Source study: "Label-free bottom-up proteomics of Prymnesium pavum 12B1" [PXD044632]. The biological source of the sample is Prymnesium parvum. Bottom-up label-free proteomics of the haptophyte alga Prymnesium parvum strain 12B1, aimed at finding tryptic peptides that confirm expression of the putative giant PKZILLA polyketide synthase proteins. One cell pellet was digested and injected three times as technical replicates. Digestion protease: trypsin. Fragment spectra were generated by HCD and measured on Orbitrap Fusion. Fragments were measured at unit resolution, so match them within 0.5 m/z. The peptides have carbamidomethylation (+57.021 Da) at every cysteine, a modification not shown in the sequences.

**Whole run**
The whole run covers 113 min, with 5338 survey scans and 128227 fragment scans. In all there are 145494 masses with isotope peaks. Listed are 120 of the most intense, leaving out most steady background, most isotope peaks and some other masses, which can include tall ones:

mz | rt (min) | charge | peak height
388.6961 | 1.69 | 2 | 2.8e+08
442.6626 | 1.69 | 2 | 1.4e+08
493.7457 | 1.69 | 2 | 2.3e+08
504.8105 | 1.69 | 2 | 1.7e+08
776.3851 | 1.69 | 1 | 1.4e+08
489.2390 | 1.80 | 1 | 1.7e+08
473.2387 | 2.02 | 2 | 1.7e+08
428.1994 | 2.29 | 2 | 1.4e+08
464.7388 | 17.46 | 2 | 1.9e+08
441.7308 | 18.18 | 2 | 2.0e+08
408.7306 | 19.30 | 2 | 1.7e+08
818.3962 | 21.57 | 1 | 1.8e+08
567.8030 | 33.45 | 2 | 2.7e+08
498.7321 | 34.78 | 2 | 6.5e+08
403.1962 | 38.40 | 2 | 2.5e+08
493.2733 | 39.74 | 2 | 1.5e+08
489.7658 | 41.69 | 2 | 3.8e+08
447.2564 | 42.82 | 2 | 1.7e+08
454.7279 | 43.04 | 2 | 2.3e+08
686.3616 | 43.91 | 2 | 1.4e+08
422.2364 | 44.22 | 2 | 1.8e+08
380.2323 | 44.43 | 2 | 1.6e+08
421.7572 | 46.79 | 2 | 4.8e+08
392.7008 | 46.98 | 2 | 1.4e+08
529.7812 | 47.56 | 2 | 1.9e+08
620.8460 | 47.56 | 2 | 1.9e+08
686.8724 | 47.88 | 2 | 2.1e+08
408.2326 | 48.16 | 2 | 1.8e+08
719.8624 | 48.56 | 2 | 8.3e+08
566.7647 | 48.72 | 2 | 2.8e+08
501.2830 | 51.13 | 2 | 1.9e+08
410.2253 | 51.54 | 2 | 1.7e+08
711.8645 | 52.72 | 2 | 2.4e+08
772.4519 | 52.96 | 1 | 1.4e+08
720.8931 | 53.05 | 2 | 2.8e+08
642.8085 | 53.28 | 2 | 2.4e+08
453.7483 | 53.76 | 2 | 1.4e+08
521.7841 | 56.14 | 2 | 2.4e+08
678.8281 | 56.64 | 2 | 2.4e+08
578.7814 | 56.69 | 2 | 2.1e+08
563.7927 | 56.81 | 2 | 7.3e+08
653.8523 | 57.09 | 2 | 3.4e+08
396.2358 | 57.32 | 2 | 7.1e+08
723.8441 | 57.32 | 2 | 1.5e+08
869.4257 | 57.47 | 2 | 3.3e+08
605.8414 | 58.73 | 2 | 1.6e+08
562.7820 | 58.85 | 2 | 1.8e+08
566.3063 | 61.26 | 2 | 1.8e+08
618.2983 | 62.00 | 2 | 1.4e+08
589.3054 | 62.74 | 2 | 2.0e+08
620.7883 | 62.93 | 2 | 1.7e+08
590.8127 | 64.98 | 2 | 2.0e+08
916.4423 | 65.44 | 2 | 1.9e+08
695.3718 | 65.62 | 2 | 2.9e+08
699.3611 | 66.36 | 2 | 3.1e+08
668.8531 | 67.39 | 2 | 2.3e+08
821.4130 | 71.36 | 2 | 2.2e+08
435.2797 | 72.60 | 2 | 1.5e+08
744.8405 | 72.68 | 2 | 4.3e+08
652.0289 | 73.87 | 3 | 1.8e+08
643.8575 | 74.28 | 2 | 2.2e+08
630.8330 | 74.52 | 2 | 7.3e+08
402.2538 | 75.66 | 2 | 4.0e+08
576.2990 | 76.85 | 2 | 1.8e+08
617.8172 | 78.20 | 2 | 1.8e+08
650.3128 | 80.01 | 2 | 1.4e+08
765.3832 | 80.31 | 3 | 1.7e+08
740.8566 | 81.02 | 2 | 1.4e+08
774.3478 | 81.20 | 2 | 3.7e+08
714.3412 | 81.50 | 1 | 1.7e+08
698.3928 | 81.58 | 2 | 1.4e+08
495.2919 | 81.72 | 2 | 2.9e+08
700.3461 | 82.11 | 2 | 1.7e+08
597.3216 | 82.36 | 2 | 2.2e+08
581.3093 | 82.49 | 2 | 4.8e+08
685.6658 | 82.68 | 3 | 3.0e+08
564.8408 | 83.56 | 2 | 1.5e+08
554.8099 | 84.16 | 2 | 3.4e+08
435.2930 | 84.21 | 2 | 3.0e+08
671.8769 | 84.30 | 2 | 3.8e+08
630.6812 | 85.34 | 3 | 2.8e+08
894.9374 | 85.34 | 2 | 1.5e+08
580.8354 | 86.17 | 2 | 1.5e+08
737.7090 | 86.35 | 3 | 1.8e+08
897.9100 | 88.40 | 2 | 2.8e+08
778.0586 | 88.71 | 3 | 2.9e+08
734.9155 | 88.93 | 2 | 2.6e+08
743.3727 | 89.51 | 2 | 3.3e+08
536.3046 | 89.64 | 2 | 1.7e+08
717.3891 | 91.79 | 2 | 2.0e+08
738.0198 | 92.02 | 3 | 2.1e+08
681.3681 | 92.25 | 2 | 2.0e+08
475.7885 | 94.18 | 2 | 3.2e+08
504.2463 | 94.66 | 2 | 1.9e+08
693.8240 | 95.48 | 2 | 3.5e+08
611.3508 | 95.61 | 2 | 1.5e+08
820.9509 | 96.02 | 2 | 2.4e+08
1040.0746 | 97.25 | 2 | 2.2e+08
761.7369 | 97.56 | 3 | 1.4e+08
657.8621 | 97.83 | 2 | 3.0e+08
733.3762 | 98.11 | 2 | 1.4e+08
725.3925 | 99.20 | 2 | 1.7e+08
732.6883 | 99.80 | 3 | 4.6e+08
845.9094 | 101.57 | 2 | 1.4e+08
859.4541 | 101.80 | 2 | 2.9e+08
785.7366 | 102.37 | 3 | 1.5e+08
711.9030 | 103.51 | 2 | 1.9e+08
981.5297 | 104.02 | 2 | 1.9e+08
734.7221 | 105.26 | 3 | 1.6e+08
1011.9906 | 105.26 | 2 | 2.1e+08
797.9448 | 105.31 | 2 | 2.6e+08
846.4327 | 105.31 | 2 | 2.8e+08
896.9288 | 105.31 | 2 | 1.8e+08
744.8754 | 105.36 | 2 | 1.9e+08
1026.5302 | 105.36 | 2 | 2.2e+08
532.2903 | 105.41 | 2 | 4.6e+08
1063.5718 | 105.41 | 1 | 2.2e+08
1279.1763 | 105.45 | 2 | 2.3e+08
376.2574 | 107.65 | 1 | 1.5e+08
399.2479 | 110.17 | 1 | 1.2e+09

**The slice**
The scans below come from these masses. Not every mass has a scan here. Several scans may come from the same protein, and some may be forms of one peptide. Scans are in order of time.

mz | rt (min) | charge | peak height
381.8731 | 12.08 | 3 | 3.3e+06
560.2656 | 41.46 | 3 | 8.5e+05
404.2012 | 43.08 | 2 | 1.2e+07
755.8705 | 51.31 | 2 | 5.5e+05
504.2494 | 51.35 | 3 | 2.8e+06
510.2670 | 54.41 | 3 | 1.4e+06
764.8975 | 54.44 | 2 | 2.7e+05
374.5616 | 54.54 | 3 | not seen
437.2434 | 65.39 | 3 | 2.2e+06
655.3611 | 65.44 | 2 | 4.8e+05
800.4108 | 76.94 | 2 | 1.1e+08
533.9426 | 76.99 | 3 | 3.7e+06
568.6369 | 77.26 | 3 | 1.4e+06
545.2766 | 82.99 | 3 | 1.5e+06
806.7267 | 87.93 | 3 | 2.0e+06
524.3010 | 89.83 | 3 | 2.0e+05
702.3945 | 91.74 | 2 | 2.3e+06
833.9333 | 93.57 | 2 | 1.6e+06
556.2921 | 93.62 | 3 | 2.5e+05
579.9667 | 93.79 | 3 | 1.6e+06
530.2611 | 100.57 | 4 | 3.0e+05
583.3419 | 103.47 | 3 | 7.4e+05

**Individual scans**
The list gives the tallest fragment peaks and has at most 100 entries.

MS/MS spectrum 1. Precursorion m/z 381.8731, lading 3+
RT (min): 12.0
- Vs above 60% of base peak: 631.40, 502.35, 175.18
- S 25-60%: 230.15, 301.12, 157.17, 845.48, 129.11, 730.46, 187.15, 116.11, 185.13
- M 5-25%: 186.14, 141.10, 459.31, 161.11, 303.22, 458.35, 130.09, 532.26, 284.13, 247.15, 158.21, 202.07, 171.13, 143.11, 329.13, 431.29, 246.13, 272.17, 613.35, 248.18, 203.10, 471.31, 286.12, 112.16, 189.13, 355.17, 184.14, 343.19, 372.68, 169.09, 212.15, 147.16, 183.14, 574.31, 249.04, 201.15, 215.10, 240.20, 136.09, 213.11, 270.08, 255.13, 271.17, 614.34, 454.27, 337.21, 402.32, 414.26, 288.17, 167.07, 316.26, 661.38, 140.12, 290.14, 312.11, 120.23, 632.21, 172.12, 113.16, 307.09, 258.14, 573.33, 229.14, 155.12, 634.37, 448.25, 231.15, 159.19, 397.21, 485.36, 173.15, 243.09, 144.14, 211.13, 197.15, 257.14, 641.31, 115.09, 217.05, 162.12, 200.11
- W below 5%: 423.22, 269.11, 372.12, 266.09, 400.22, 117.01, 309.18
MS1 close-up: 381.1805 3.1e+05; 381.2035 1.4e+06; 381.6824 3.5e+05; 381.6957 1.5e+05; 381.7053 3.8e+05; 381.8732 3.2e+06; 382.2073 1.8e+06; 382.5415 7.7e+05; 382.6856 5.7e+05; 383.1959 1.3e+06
Top candidate: IANDVEAQKR [99%]
Protein: Uncharacterized protein (AB1Y20_013463, A0AB34IIB7)
Peak labels: 157.17 [a2 or y1-H2O] | 175.18 [y1] | 185.13 [b2] | 257.14 [b5++] | 303.22 [y2] | 316.26 [y5++] | 397.21 [b4-NH3] | 423.22 [y7++] | 431.29 [y3] | 502.35 [y4] | 631.40 [y5] | 632.21 [y5 13C] | 730.46 [y6] | 845.48 [y7]

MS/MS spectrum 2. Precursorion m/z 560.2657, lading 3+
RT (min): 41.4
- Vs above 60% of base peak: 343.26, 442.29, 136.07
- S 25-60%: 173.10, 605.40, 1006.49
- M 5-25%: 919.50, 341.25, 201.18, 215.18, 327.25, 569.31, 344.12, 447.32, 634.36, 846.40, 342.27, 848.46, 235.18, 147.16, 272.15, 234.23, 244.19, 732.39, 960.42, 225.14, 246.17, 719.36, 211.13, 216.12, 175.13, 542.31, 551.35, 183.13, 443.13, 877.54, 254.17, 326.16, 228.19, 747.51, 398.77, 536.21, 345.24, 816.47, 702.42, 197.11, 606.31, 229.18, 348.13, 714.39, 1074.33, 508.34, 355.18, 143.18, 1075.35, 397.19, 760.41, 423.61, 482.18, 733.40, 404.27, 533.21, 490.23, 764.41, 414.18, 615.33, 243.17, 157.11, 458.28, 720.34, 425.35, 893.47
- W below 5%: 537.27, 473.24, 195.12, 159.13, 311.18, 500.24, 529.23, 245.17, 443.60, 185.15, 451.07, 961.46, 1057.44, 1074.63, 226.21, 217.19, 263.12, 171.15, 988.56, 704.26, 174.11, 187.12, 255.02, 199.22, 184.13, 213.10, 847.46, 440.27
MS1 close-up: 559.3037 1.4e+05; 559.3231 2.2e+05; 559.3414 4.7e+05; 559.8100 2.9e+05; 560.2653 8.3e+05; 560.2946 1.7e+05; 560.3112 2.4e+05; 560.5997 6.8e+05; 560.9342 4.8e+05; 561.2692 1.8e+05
Top candidate: SLSHGSYNNNYVARP [99%]
Protein: Tetraspanin (AB1Y20_003847, A0AB34J7U0)
Peak labels: 136.07 [immonium Y] | 173.10 [a2] | 183.13 [b2-H2O] | 201.18 [b2] | 254.17 [y2-H2O] | 272.15 [y2] | 343.26 [y3] | 442.29 [y4] | 443.13 [y4 13C] | 482.18 [b5] | 551.35 [b6-H2O] | 569.31 [b6] | 605.40 [y5] | 606.31 [y5 13C] | 702.42 [y6-NH3] | 714.39 [b7-H2O] | 719.36 [y6] | 720.34 [y6 13C] | 732.39 [b7] | 733.40 [b7 13C] | 846.40 [b8] | 847.46 [b8 13C] | 960.42 [b9] | 961.46 [b9 13C] | 1074.63 [b10]

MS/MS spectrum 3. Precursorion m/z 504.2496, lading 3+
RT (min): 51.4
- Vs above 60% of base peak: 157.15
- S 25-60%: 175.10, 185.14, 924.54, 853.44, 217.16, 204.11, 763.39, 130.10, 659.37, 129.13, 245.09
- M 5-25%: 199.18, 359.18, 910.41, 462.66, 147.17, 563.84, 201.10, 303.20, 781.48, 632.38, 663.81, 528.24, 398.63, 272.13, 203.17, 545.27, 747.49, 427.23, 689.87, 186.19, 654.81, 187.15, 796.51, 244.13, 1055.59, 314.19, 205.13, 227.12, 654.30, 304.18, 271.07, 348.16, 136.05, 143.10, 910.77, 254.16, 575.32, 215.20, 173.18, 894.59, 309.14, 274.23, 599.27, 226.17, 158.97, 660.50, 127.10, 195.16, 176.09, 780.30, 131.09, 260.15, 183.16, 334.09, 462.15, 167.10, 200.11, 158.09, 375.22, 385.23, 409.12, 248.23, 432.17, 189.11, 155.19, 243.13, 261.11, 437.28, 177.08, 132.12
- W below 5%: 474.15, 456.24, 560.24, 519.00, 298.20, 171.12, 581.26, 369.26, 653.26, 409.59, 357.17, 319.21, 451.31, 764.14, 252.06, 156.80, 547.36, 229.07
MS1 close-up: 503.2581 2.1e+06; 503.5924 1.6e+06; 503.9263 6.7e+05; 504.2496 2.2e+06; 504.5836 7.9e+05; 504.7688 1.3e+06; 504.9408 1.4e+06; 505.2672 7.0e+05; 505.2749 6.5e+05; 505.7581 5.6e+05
Top candidate: ALEAAMAGHNADALR [99%]
Protein: Uncharacterized protein (AB1Y20_002799, A0AB34JA02)
Peak labels: 157.15 [a2 or y1-H2O] | 167.10 [b2-H2O] | 175.10 [y1] | 185.14 [b2] | 314.19 [b3] | 359.18 [y3] | 385.23 [b4] | 398.63 [y7++] | 462.66 [y9++] | 528.24 [y10++ or y5-NH3] | 545.27 [y5] | 563.84 [y11++] | 599.27 [y12++] | 654.81 [y13-H2O++] | 659.37 [y6] | 660.50 [y6 13C] | 663.81 [y13++] | 796.51 [y7] | 853.44 [y8] | 924.54 [y9] | 1055.59 [y10]

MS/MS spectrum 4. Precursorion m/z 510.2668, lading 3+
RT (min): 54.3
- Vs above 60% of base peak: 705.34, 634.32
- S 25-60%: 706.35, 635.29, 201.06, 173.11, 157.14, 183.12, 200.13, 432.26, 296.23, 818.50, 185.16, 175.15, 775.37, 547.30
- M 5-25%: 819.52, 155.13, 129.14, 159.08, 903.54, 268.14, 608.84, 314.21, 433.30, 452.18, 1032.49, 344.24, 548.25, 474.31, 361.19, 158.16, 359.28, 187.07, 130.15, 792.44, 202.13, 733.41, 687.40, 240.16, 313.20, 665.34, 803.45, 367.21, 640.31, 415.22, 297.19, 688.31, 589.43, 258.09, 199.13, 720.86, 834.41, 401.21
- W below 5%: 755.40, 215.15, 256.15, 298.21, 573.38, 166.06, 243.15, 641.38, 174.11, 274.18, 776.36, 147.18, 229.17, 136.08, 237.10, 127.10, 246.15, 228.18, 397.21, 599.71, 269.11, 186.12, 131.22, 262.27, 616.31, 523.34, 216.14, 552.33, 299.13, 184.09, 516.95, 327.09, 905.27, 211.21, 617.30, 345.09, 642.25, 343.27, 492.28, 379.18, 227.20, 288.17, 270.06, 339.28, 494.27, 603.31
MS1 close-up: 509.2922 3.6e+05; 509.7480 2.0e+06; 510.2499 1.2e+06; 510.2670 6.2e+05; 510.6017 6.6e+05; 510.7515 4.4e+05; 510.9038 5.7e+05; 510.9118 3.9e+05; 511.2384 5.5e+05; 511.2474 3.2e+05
Top candidate: AQLALEKGEDDLAR [99%]
Protein: PspA/IM30 family protein (AB1Y20_021106, A0AB34JJG1)
Peak labels: 157.14 [y1-H2O or b3++] | 175.15 [y1] | 183.12 [b2-NH3] | 200.13 [b2] | 246.15 [y2] | 313.20 [b3] | 359.28 [y3] | 452.18 [y8++] | 474.31 [y4] | 589.43 [y5] | 608.84 [y11++] | 775.37 [y7] | 776.36 [y7 13C] | 903.54 [y8] | 1032.49 [y9]

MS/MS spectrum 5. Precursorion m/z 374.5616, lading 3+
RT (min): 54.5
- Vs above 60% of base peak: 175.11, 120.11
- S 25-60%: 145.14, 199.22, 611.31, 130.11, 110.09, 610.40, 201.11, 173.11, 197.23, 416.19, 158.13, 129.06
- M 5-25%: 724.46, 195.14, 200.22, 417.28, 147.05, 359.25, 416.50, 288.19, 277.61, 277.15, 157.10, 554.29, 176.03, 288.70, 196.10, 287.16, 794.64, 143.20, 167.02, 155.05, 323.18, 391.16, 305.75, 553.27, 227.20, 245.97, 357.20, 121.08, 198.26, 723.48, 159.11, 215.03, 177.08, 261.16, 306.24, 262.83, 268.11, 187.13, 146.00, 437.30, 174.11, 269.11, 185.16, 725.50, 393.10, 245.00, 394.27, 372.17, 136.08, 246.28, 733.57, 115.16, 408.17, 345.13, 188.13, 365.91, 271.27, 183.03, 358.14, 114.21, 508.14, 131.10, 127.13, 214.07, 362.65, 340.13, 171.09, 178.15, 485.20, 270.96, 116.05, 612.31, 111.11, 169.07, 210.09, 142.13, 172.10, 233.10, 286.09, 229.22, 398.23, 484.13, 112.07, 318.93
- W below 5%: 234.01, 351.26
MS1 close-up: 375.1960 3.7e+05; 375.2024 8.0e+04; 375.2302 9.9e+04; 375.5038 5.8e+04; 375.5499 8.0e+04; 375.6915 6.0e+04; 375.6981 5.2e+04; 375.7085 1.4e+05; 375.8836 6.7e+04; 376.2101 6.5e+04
Top candidate: LLTALGHGALR [99%]
Protein: PKZILLA-1 giant polyketide synthase (PKZILLA-1, A0AB34IYJ6)
Peak labels: 110.09 [immonium H] | 157.10 [y1-H2O] | 158.13 [y1-NH3] | 175.11 [y1] | 199.22 [a2] | 227.20 [b2] | 277.15 [y5++] | 288.19 [y2] | 305.75 [y6++] | 359.25 [y3] | 416.19 [y4] | 553.27 [y5] | 610.40 [y6] | 723.48 [y7]

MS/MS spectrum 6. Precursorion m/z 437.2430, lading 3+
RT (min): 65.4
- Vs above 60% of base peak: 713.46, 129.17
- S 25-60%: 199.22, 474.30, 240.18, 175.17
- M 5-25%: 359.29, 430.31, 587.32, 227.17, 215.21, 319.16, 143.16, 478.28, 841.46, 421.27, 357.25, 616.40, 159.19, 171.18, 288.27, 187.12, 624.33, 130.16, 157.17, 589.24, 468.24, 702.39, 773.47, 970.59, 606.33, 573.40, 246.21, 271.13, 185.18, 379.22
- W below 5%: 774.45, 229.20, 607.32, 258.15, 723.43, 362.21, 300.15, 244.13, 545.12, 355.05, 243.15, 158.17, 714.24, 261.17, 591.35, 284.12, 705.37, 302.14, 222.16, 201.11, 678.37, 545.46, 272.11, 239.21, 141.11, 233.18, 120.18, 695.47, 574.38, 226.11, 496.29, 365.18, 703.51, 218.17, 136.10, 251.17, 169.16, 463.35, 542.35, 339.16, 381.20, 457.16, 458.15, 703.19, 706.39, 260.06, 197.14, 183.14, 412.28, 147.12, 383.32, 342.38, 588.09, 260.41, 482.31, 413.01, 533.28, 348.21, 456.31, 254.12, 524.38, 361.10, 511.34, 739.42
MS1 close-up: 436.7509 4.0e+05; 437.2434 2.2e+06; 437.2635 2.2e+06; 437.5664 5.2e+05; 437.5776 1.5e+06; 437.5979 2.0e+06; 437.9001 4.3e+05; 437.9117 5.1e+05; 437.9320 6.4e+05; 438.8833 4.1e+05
Top candidate: QLHTSGVLDALR [99%]
Protein: Uncharacterized protein (AB1Y20_002799, A0AB34JA02)
Peak labels: 175.17 [y1] | 288.27 [y2] | 357.25 [y10+++] | 359.29 [y3] | 379.22 [b3] | 456.31 [y4-H2O] | 474.30 [y4] | 587.32 [y5] | 624.33 [b6] | 723.43 [b7]

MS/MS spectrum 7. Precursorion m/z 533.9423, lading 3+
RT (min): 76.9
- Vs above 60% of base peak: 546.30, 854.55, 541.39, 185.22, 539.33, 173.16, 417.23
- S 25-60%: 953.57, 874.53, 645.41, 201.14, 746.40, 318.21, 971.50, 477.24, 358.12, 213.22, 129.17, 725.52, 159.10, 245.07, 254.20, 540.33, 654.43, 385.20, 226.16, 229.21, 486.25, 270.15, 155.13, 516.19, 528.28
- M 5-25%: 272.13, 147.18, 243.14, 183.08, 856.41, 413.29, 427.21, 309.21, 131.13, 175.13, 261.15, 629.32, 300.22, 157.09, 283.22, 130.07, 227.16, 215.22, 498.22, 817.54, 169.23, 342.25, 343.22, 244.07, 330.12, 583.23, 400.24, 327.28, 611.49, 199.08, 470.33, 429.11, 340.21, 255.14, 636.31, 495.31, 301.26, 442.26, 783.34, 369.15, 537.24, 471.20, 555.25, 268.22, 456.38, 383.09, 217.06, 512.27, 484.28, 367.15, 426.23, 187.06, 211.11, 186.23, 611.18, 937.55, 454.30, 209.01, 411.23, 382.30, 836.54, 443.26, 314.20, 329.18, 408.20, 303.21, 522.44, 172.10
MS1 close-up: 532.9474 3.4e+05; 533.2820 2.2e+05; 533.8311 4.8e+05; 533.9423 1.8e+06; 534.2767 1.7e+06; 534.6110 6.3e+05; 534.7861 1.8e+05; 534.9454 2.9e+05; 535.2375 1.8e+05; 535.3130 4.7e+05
Top candidate: ASIEDLPGATVEVGNK [99%]
Protein: Uncharacterized protein (AB1Y20_018575, A0AB34JQB4)
Peak labels: 129.17 [y1-H2O] | 131.13 [a2 or y2++] | 147.18 [y1] | 159.10 [b2] | 209.01 [y4++] | 243.14 [y2-H2O] | 254.20 [b3-H2O] | 261.15 [y2] | 272.13 [b3] | 300.22 [y3-H2O] | 318.21 [y3] | 400.24 [y4-NH3 or y8-H2O++] | 417.23 [y4] | 486.25 [y10++] | 498.22 [b5-H2O] | 516.19 [b5] | 546.30 [y5] | 629.32 [b6] | 645.41 [y6] | 746.40 [y7] | 783.34 [b8] | 817.54 [y8] | 854.55 [b9] | 874.53 [y9] | 937.55 [b10-H2O] | 971.50 [y10]

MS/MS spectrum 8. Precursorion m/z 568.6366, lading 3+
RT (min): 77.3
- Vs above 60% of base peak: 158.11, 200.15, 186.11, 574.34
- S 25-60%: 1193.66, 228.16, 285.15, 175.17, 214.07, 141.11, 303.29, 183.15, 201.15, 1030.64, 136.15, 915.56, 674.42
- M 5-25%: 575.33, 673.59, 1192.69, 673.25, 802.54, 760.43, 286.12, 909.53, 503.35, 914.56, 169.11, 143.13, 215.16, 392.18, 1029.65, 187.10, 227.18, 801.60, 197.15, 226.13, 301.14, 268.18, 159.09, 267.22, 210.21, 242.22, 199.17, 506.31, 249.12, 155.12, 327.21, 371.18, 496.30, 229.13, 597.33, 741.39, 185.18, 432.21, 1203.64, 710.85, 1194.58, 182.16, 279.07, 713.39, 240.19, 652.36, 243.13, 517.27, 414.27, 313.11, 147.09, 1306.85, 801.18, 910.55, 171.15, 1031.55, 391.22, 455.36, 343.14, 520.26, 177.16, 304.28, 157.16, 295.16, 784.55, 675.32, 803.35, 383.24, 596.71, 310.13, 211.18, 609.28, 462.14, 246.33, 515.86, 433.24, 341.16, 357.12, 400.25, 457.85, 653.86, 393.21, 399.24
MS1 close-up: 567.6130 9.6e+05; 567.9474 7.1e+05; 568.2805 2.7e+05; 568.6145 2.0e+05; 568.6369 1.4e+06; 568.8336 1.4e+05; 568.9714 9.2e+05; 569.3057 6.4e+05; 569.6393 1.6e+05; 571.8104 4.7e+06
Top candidate: NAVNIYDLQVAAEKR [99%]
Protein: FMN hydroxy acid dehydrogenase domain-containing protein (AB1Y20_012453, A0AB34ILC0)
Peak labels: 136.15 [immonium Y] | 157.16 [y1-H2O] | 158.11 [a2] | 169.11 [b2-NH3] | 175.17 [y1] | 186.11 [b2] | 200.15 [b4++] | 267.22 [b3-H2O] | 268.18 [b3-NH3 or y7+++] | 285.15 [b3] | 303.29 [y2] | 399.24 [b4] | 414.27 [y3-H2O] | 432.21 [y3] | 457.85 [y8++] | 503.35 [y4] | 574.34 [y5] | 575.33 [y5 13C] | 596.71 [y10++] | 784.55 [y7-NH3] | 801.60 [y7] | 914.56 [y8] | 1029.65 [y9] | 1192.69 [y10]

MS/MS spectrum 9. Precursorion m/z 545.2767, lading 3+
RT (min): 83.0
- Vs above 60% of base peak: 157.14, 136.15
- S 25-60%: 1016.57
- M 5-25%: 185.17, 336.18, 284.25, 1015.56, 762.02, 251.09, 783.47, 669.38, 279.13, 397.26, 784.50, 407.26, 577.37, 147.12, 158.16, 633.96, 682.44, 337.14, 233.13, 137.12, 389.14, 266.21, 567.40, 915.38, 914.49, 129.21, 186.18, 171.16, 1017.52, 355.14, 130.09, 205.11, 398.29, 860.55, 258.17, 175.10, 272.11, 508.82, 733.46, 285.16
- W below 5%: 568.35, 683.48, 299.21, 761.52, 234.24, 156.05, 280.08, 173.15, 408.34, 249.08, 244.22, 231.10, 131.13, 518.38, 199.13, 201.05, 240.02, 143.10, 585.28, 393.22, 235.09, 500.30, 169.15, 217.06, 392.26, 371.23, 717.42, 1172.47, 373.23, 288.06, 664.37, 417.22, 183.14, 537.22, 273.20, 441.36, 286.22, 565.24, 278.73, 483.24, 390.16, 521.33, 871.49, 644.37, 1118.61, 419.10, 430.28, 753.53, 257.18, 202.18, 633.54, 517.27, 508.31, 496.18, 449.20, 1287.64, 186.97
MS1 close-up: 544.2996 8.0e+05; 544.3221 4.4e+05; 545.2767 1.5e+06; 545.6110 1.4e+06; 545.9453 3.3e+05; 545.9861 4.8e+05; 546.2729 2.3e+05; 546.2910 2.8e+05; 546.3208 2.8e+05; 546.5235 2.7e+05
Top candidate: ALYDGVTMTDAVLHK [99%]
Protein: GrpE protein homolog (AB1Y20_010577, A0AB34IRG5)
Peak labels: 136.15 [immonium Y] | 147.12 [y1] | 157.14 [a2] | 185.17 [b2] | 266.21 [y2-H2O] | 284.25 [y2] | 392.26 [y7++] | 397.26 [y3] | 508.31 [y9++] | 567.40 [y5] | 577.37 [y11-H2O++] | 664.37 [y6-H2O] | 682.44 [y6] | 683.48 [y6 13C] | 783.47 [y7] | 914.49 [y8] | 1015.56 [y9]

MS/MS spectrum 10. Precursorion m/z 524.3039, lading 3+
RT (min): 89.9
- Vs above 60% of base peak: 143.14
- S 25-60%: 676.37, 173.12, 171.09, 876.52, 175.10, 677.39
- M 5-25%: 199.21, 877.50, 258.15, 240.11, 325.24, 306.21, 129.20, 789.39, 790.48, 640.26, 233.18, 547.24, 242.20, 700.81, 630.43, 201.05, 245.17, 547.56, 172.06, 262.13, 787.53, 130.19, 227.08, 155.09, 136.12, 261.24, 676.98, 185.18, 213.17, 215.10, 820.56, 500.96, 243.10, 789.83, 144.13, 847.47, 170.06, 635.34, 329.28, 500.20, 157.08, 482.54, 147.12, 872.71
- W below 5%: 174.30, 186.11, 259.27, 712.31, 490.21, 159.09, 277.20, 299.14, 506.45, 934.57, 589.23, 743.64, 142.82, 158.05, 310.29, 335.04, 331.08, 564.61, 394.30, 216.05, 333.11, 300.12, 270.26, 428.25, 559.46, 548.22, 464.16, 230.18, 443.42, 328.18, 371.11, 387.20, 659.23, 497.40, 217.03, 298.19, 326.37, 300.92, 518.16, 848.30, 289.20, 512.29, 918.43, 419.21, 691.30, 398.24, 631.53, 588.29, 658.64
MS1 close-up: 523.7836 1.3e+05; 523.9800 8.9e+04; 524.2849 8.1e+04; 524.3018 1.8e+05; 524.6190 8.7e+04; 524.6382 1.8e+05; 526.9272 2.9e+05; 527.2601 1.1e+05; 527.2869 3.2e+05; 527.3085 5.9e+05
Top candidate: GLALSEKELALLADK [90%]
Protein: EF-hand domain-containing protein (AB1Y20_016585, A0AB34IBS7)
Peak labels: 129.20 [y1-H2O] | 143.14 [a2] | 147.12 [y1] | 171.09 [b2] | 242.20 [b3] | 245.17 [y2-NH3] | 262.13 [y2] | 559.46 [y5] | 630.43 [y6] | 631.53 [y6 13C] | 700.81 [y13++] | 743.64 [y7]

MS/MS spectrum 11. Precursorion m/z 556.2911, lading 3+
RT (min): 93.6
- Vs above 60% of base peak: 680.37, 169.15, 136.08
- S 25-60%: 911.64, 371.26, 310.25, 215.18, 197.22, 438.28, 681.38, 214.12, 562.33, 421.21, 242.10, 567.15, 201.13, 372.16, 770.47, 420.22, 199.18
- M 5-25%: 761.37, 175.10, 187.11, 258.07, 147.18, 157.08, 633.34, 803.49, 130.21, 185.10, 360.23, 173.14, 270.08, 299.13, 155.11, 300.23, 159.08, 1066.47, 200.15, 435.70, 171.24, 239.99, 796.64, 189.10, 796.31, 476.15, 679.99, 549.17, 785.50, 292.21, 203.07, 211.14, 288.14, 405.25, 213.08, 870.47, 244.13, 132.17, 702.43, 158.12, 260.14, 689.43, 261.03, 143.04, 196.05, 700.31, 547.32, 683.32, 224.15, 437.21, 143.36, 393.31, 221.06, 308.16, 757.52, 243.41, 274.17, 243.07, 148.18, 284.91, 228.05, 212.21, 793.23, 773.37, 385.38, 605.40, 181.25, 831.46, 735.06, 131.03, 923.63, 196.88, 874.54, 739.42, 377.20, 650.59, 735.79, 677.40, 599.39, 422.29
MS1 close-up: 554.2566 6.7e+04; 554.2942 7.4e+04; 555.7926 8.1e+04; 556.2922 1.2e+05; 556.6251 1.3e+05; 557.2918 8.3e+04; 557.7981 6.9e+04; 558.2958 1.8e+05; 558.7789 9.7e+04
Top candidate: QIPVYSDAILEQYK [99%]
Protein: Uncharacterized protein (AB1Y20_002799, A0AB34JA02)
Peak labels: 136.08 [immonium Y] | 147.18 [y1] | 214.12 [a2] | 224.15 [b2-H2O] | 242.10 [b2] | 310.25 [y2] | 420.22 [b4-H2O or y3-H2O] | 421.21 [b4-NH3 or y3-NH3] | 438.28 [y3 or b4] | 567.15 [y4] | 680.37 [y5] | 681.38 [y5 13C] | 803.49 [b7] | 874.54 [b8] | 1066.47 [y9]

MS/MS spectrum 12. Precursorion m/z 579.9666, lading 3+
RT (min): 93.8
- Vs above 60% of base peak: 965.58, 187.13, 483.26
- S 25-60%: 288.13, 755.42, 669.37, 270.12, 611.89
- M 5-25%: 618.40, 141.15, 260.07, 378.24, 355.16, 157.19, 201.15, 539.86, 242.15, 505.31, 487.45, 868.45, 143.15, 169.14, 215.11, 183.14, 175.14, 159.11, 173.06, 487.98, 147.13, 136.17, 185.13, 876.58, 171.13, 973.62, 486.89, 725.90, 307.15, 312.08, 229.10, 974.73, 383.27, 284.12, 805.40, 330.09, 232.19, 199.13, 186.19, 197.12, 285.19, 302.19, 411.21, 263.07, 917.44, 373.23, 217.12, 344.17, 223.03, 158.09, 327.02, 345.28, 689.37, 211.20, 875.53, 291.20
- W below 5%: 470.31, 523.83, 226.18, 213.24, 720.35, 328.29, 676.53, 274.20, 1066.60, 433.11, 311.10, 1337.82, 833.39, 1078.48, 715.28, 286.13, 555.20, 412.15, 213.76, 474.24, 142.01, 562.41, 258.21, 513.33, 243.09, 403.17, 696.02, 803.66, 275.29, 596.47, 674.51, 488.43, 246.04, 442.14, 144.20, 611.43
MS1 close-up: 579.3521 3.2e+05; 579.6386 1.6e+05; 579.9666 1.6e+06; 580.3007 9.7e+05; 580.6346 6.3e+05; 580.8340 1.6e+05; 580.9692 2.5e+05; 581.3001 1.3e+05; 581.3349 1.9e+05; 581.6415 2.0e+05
Top candidate: ADTLDGSLPLHLCIGR [99%]
Protein: Uncharacterized protein (AB1Y20_019799, A0AB34JVG9)
Peak labels: 157.19 [y1-H2O] | 159.11 [a2] | 169.14 [b2-H2O] | 173.06 [y3++] | 175.14 [y1] | 187.13 [b2] | 215.11 [y2-NH3] | 232.19 [y2] | 260.07 [a3] | 270.12 [b3-H2O] | 288.13 [b3] | 373.23 [a4] | 378.24 [y6++ or b8-H2O++] | 383.27 [b4-H2O] | 483.26 [y8++] | 505.31 [y4] | 539.86 [y9++] | 611.89 [y11++] | 618.40 [y5] | 669.37 [y12++] | 725.90 [y13++] | 755.42 [y6] | 868.45 [y7] | 965.58 [y8] | 1337.82 [y12]

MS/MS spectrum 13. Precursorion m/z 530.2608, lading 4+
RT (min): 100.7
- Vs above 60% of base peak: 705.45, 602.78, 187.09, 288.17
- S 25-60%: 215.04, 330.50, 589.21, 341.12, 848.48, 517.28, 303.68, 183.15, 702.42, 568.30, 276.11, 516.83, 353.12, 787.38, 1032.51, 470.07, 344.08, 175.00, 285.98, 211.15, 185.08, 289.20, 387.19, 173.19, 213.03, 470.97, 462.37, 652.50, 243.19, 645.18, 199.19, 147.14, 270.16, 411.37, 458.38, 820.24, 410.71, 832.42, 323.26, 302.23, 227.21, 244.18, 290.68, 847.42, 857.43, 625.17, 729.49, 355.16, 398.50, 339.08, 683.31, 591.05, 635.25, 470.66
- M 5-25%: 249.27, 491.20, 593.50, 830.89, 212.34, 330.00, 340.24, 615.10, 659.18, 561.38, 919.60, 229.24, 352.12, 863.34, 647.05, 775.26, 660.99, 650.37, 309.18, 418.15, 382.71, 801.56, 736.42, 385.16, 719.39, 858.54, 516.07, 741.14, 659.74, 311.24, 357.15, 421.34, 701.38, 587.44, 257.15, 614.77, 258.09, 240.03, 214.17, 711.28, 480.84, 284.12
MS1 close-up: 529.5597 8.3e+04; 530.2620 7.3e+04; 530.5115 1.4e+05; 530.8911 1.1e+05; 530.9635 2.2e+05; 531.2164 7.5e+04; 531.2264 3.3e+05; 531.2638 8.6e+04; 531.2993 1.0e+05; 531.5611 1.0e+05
Top candidate: VDDKETLLGDLVDHYTER [99%]
Protein: Glutamate--cysteine ligase (AB1Y20_020018, A0AB34JW61)
Peak labels: 175.00 [y1] | 187.09 [a2] | 215.04 [b2] | 330.00 [b3] | 568.30 [y4] | 587.44 [b5] | 602.78 [y10++] | 705.45 [y5] | 801.56 [b7] | 820.24 [y6] | 830.89 [y14++] | 857.43 [b15++] | 919.60 [y7] | 1032.51 [y8]

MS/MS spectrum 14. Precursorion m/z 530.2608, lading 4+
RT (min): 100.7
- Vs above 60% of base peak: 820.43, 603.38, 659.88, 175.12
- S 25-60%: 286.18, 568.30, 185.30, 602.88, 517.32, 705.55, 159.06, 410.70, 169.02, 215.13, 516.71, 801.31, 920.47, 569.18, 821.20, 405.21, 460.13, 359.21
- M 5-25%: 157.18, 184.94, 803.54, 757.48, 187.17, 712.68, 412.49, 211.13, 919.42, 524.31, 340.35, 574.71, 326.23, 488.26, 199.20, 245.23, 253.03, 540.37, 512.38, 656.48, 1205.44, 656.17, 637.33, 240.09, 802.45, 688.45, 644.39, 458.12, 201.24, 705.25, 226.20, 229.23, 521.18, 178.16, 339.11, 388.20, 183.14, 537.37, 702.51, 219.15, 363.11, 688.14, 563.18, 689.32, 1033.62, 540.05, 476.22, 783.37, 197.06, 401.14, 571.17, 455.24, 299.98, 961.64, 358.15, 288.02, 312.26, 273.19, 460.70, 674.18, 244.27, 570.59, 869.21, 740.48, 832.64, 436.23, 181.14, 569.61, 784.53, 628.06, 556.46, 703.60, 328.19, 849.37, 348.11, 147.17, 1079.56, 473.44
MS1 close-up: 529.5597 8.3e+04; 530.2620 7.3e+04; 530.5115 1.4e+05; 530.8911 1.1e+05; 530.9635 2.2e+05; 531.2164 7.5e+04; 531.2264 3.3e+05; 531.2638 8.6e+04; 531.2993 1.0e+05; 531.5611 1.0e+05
The same precursor as scan 13 and at about the same time. The peaks in common include that scan's b2, y1, y4, y5, y6, y7 and y10++.
Top candidate: VDDKETLLGDLVDHYTER [99%]
Protein: Glutamate--cysteine ligase (AB1Y20_020018, A0AB34JW61)
Peak labels: 157.18 [y1-H2O] | 175.12 [y1] | 187.17 [a2] | 215.13 [b2] | 286.18 [y2-H2O] | 388.20 [y3-NH3] | 405.21 [y3] | 410.70 [y6++] | 568.30 [y4] | 602.88 [y10++] | 705.55 [y5] | 783.37 [b7-H2O] | 820.43 [y6] | 919.42 [y7]

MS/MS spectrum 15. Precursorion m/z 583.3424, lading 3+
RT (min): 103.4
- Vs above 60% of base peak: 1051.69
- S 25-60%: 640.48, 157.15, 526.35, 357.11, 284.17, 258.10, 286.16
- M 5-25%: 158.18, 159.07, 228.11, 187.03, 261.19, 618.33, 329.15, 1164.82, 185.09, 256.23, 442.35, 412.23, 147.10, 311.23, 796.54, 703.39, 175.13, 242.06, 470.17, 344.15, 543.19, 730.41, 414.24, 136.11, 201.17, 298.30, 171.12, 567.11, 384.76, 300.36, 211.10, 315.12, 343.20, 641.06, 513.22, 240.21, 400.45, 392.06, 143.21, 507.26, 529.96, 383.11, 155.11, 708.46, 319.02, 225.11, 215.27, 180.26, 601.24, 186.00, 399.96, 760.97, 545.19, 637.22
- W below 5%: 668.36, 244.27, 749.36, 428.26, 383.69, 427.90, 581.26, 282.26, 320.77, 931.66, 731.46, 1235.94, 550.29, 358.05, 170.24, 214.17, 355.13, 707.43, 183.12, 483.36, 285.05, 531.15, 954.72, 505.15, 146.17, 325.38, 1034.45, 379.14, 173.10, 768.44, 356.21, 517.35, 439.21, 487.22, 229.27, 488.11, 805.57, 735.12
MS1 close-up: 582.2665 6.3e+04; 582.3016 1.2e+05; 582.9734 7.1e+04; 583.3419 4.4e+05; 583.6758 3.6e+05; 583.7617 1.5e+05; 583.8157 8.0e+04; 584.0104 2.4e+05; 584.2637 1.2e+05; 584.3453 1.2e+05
Top candidate: GVADAVALPWKPAALLR [99%]
Protein: PKZILLA-1 giant polyketide synthase (PKZILLA-1, A0AB34IYJ6)
Peak labels: 157.15 [b2] | 175.13 [y1] | 201.17 [y3++] | 228.11 [b3] | 343.20 [b4] | 414.24 [b5] | 513.22 [b6] | 526.35 [y9++] | 618.33 [y11++] | 640.48 [y6] | 703.39 [y13++] | 760.97 [y14++] | 796.54 [y15++] | 954.72 [y8] | 1051.69 [y9] | 1164.82 [y10] | 1235.94 [y11]

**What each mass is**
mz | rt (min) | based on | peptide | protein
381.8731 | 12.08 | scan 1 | IANDVEAQKR | Uncharacterized protein (A0AB34IIB7)
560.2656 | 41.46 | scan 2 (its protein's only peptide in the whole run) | SLSHGSYNNNYVARP | Tetraspanin (A0AB34J7U0) (rests on one peptide)
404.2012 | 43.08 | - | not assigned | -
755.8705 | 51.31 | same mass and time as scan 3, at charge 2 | ALEAAMAGHNADALR | Uncharacterized protein (A0AB34JA02)
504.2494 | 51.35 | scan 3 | ALEAAMAGHNADALR | Uncharacterized protein (A0AB34JA02)
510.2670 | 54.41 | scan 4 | AQLALEKGEDDLAR | PspA/IM30 family protein (A0AB34JJG1)
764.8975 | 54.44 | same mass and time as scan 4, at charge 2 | AQLALEKGEDDLAR | PspA/IM30 family protein (A0AB34JJG1)
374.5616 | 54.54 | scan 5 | LLTALGHGALR | PKZILLA-1
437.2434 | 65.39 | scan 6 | QLHTSGVLDALR | Uncharacterized protein (A0AB34JA02)
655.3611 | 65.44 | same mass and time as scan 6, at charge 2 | QLHTSGVLDALR | Uncharacterized protein (A0AB34JA02)
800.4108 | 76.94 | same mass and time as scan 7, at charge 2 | ASIEDLPGATVEVGNK | Uncharacterized protein (A0AB34JQB4)
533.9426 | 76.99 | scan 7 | ASIEDLPGATVEVGNK | Uncharacterized protein (A0AB34JQB4)
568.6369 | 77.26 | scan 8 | NAVNIYDLQVAAEKR | FMN hydroxy acid dehydrogenase domain-containing protein (A0AB34ILC0)
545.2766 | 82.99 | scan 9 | ALYDGVTMTDAVLHK | GrpE protein homolog (A0AB34IRG5)
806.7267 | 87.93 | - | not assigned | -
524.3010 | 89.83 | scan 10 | GLALSEKELALLADK | EF-hand domain-containing protein (A0AB34IBS7)
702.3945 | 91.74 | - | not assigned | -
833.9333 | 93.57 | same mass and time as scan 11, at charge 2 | QIPVYSDAILEQYK | Uncharacterized protein (A0AB34JA02)
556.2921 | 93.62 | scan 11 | QIPVYSDAILEQYK | Uncharacterized protein (A0AB34JA02)
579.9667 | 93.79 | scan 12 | ADTLDGSLPLHLCIGR | Uncharacterized protein (A0AB34JVG9)
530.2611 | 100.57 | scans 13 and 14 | VDDKETLLGDLVDHYTER | Glutamate--cysteine ligase (A0AB34JW61)
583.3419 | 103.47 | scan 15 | GVADAVALPWKPAALLR | PKZILLA-1

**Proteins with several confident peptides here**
- Scans 3, 6 and 11: 3 peptides of Uncharacterized protein (AB1Y20_002799, A0AB34JA02). These scans cover residues 72-85, 625-636 and 815-829 of its 1355 residues.
- Scans 5 and 15: 2 peptides of PKZILLA-1 giant polyketide synthase (PKZILLA-1, A0AB34IYJ6). These scans cover residues 29183-29199 and 30951-30961 of its 45212 residues.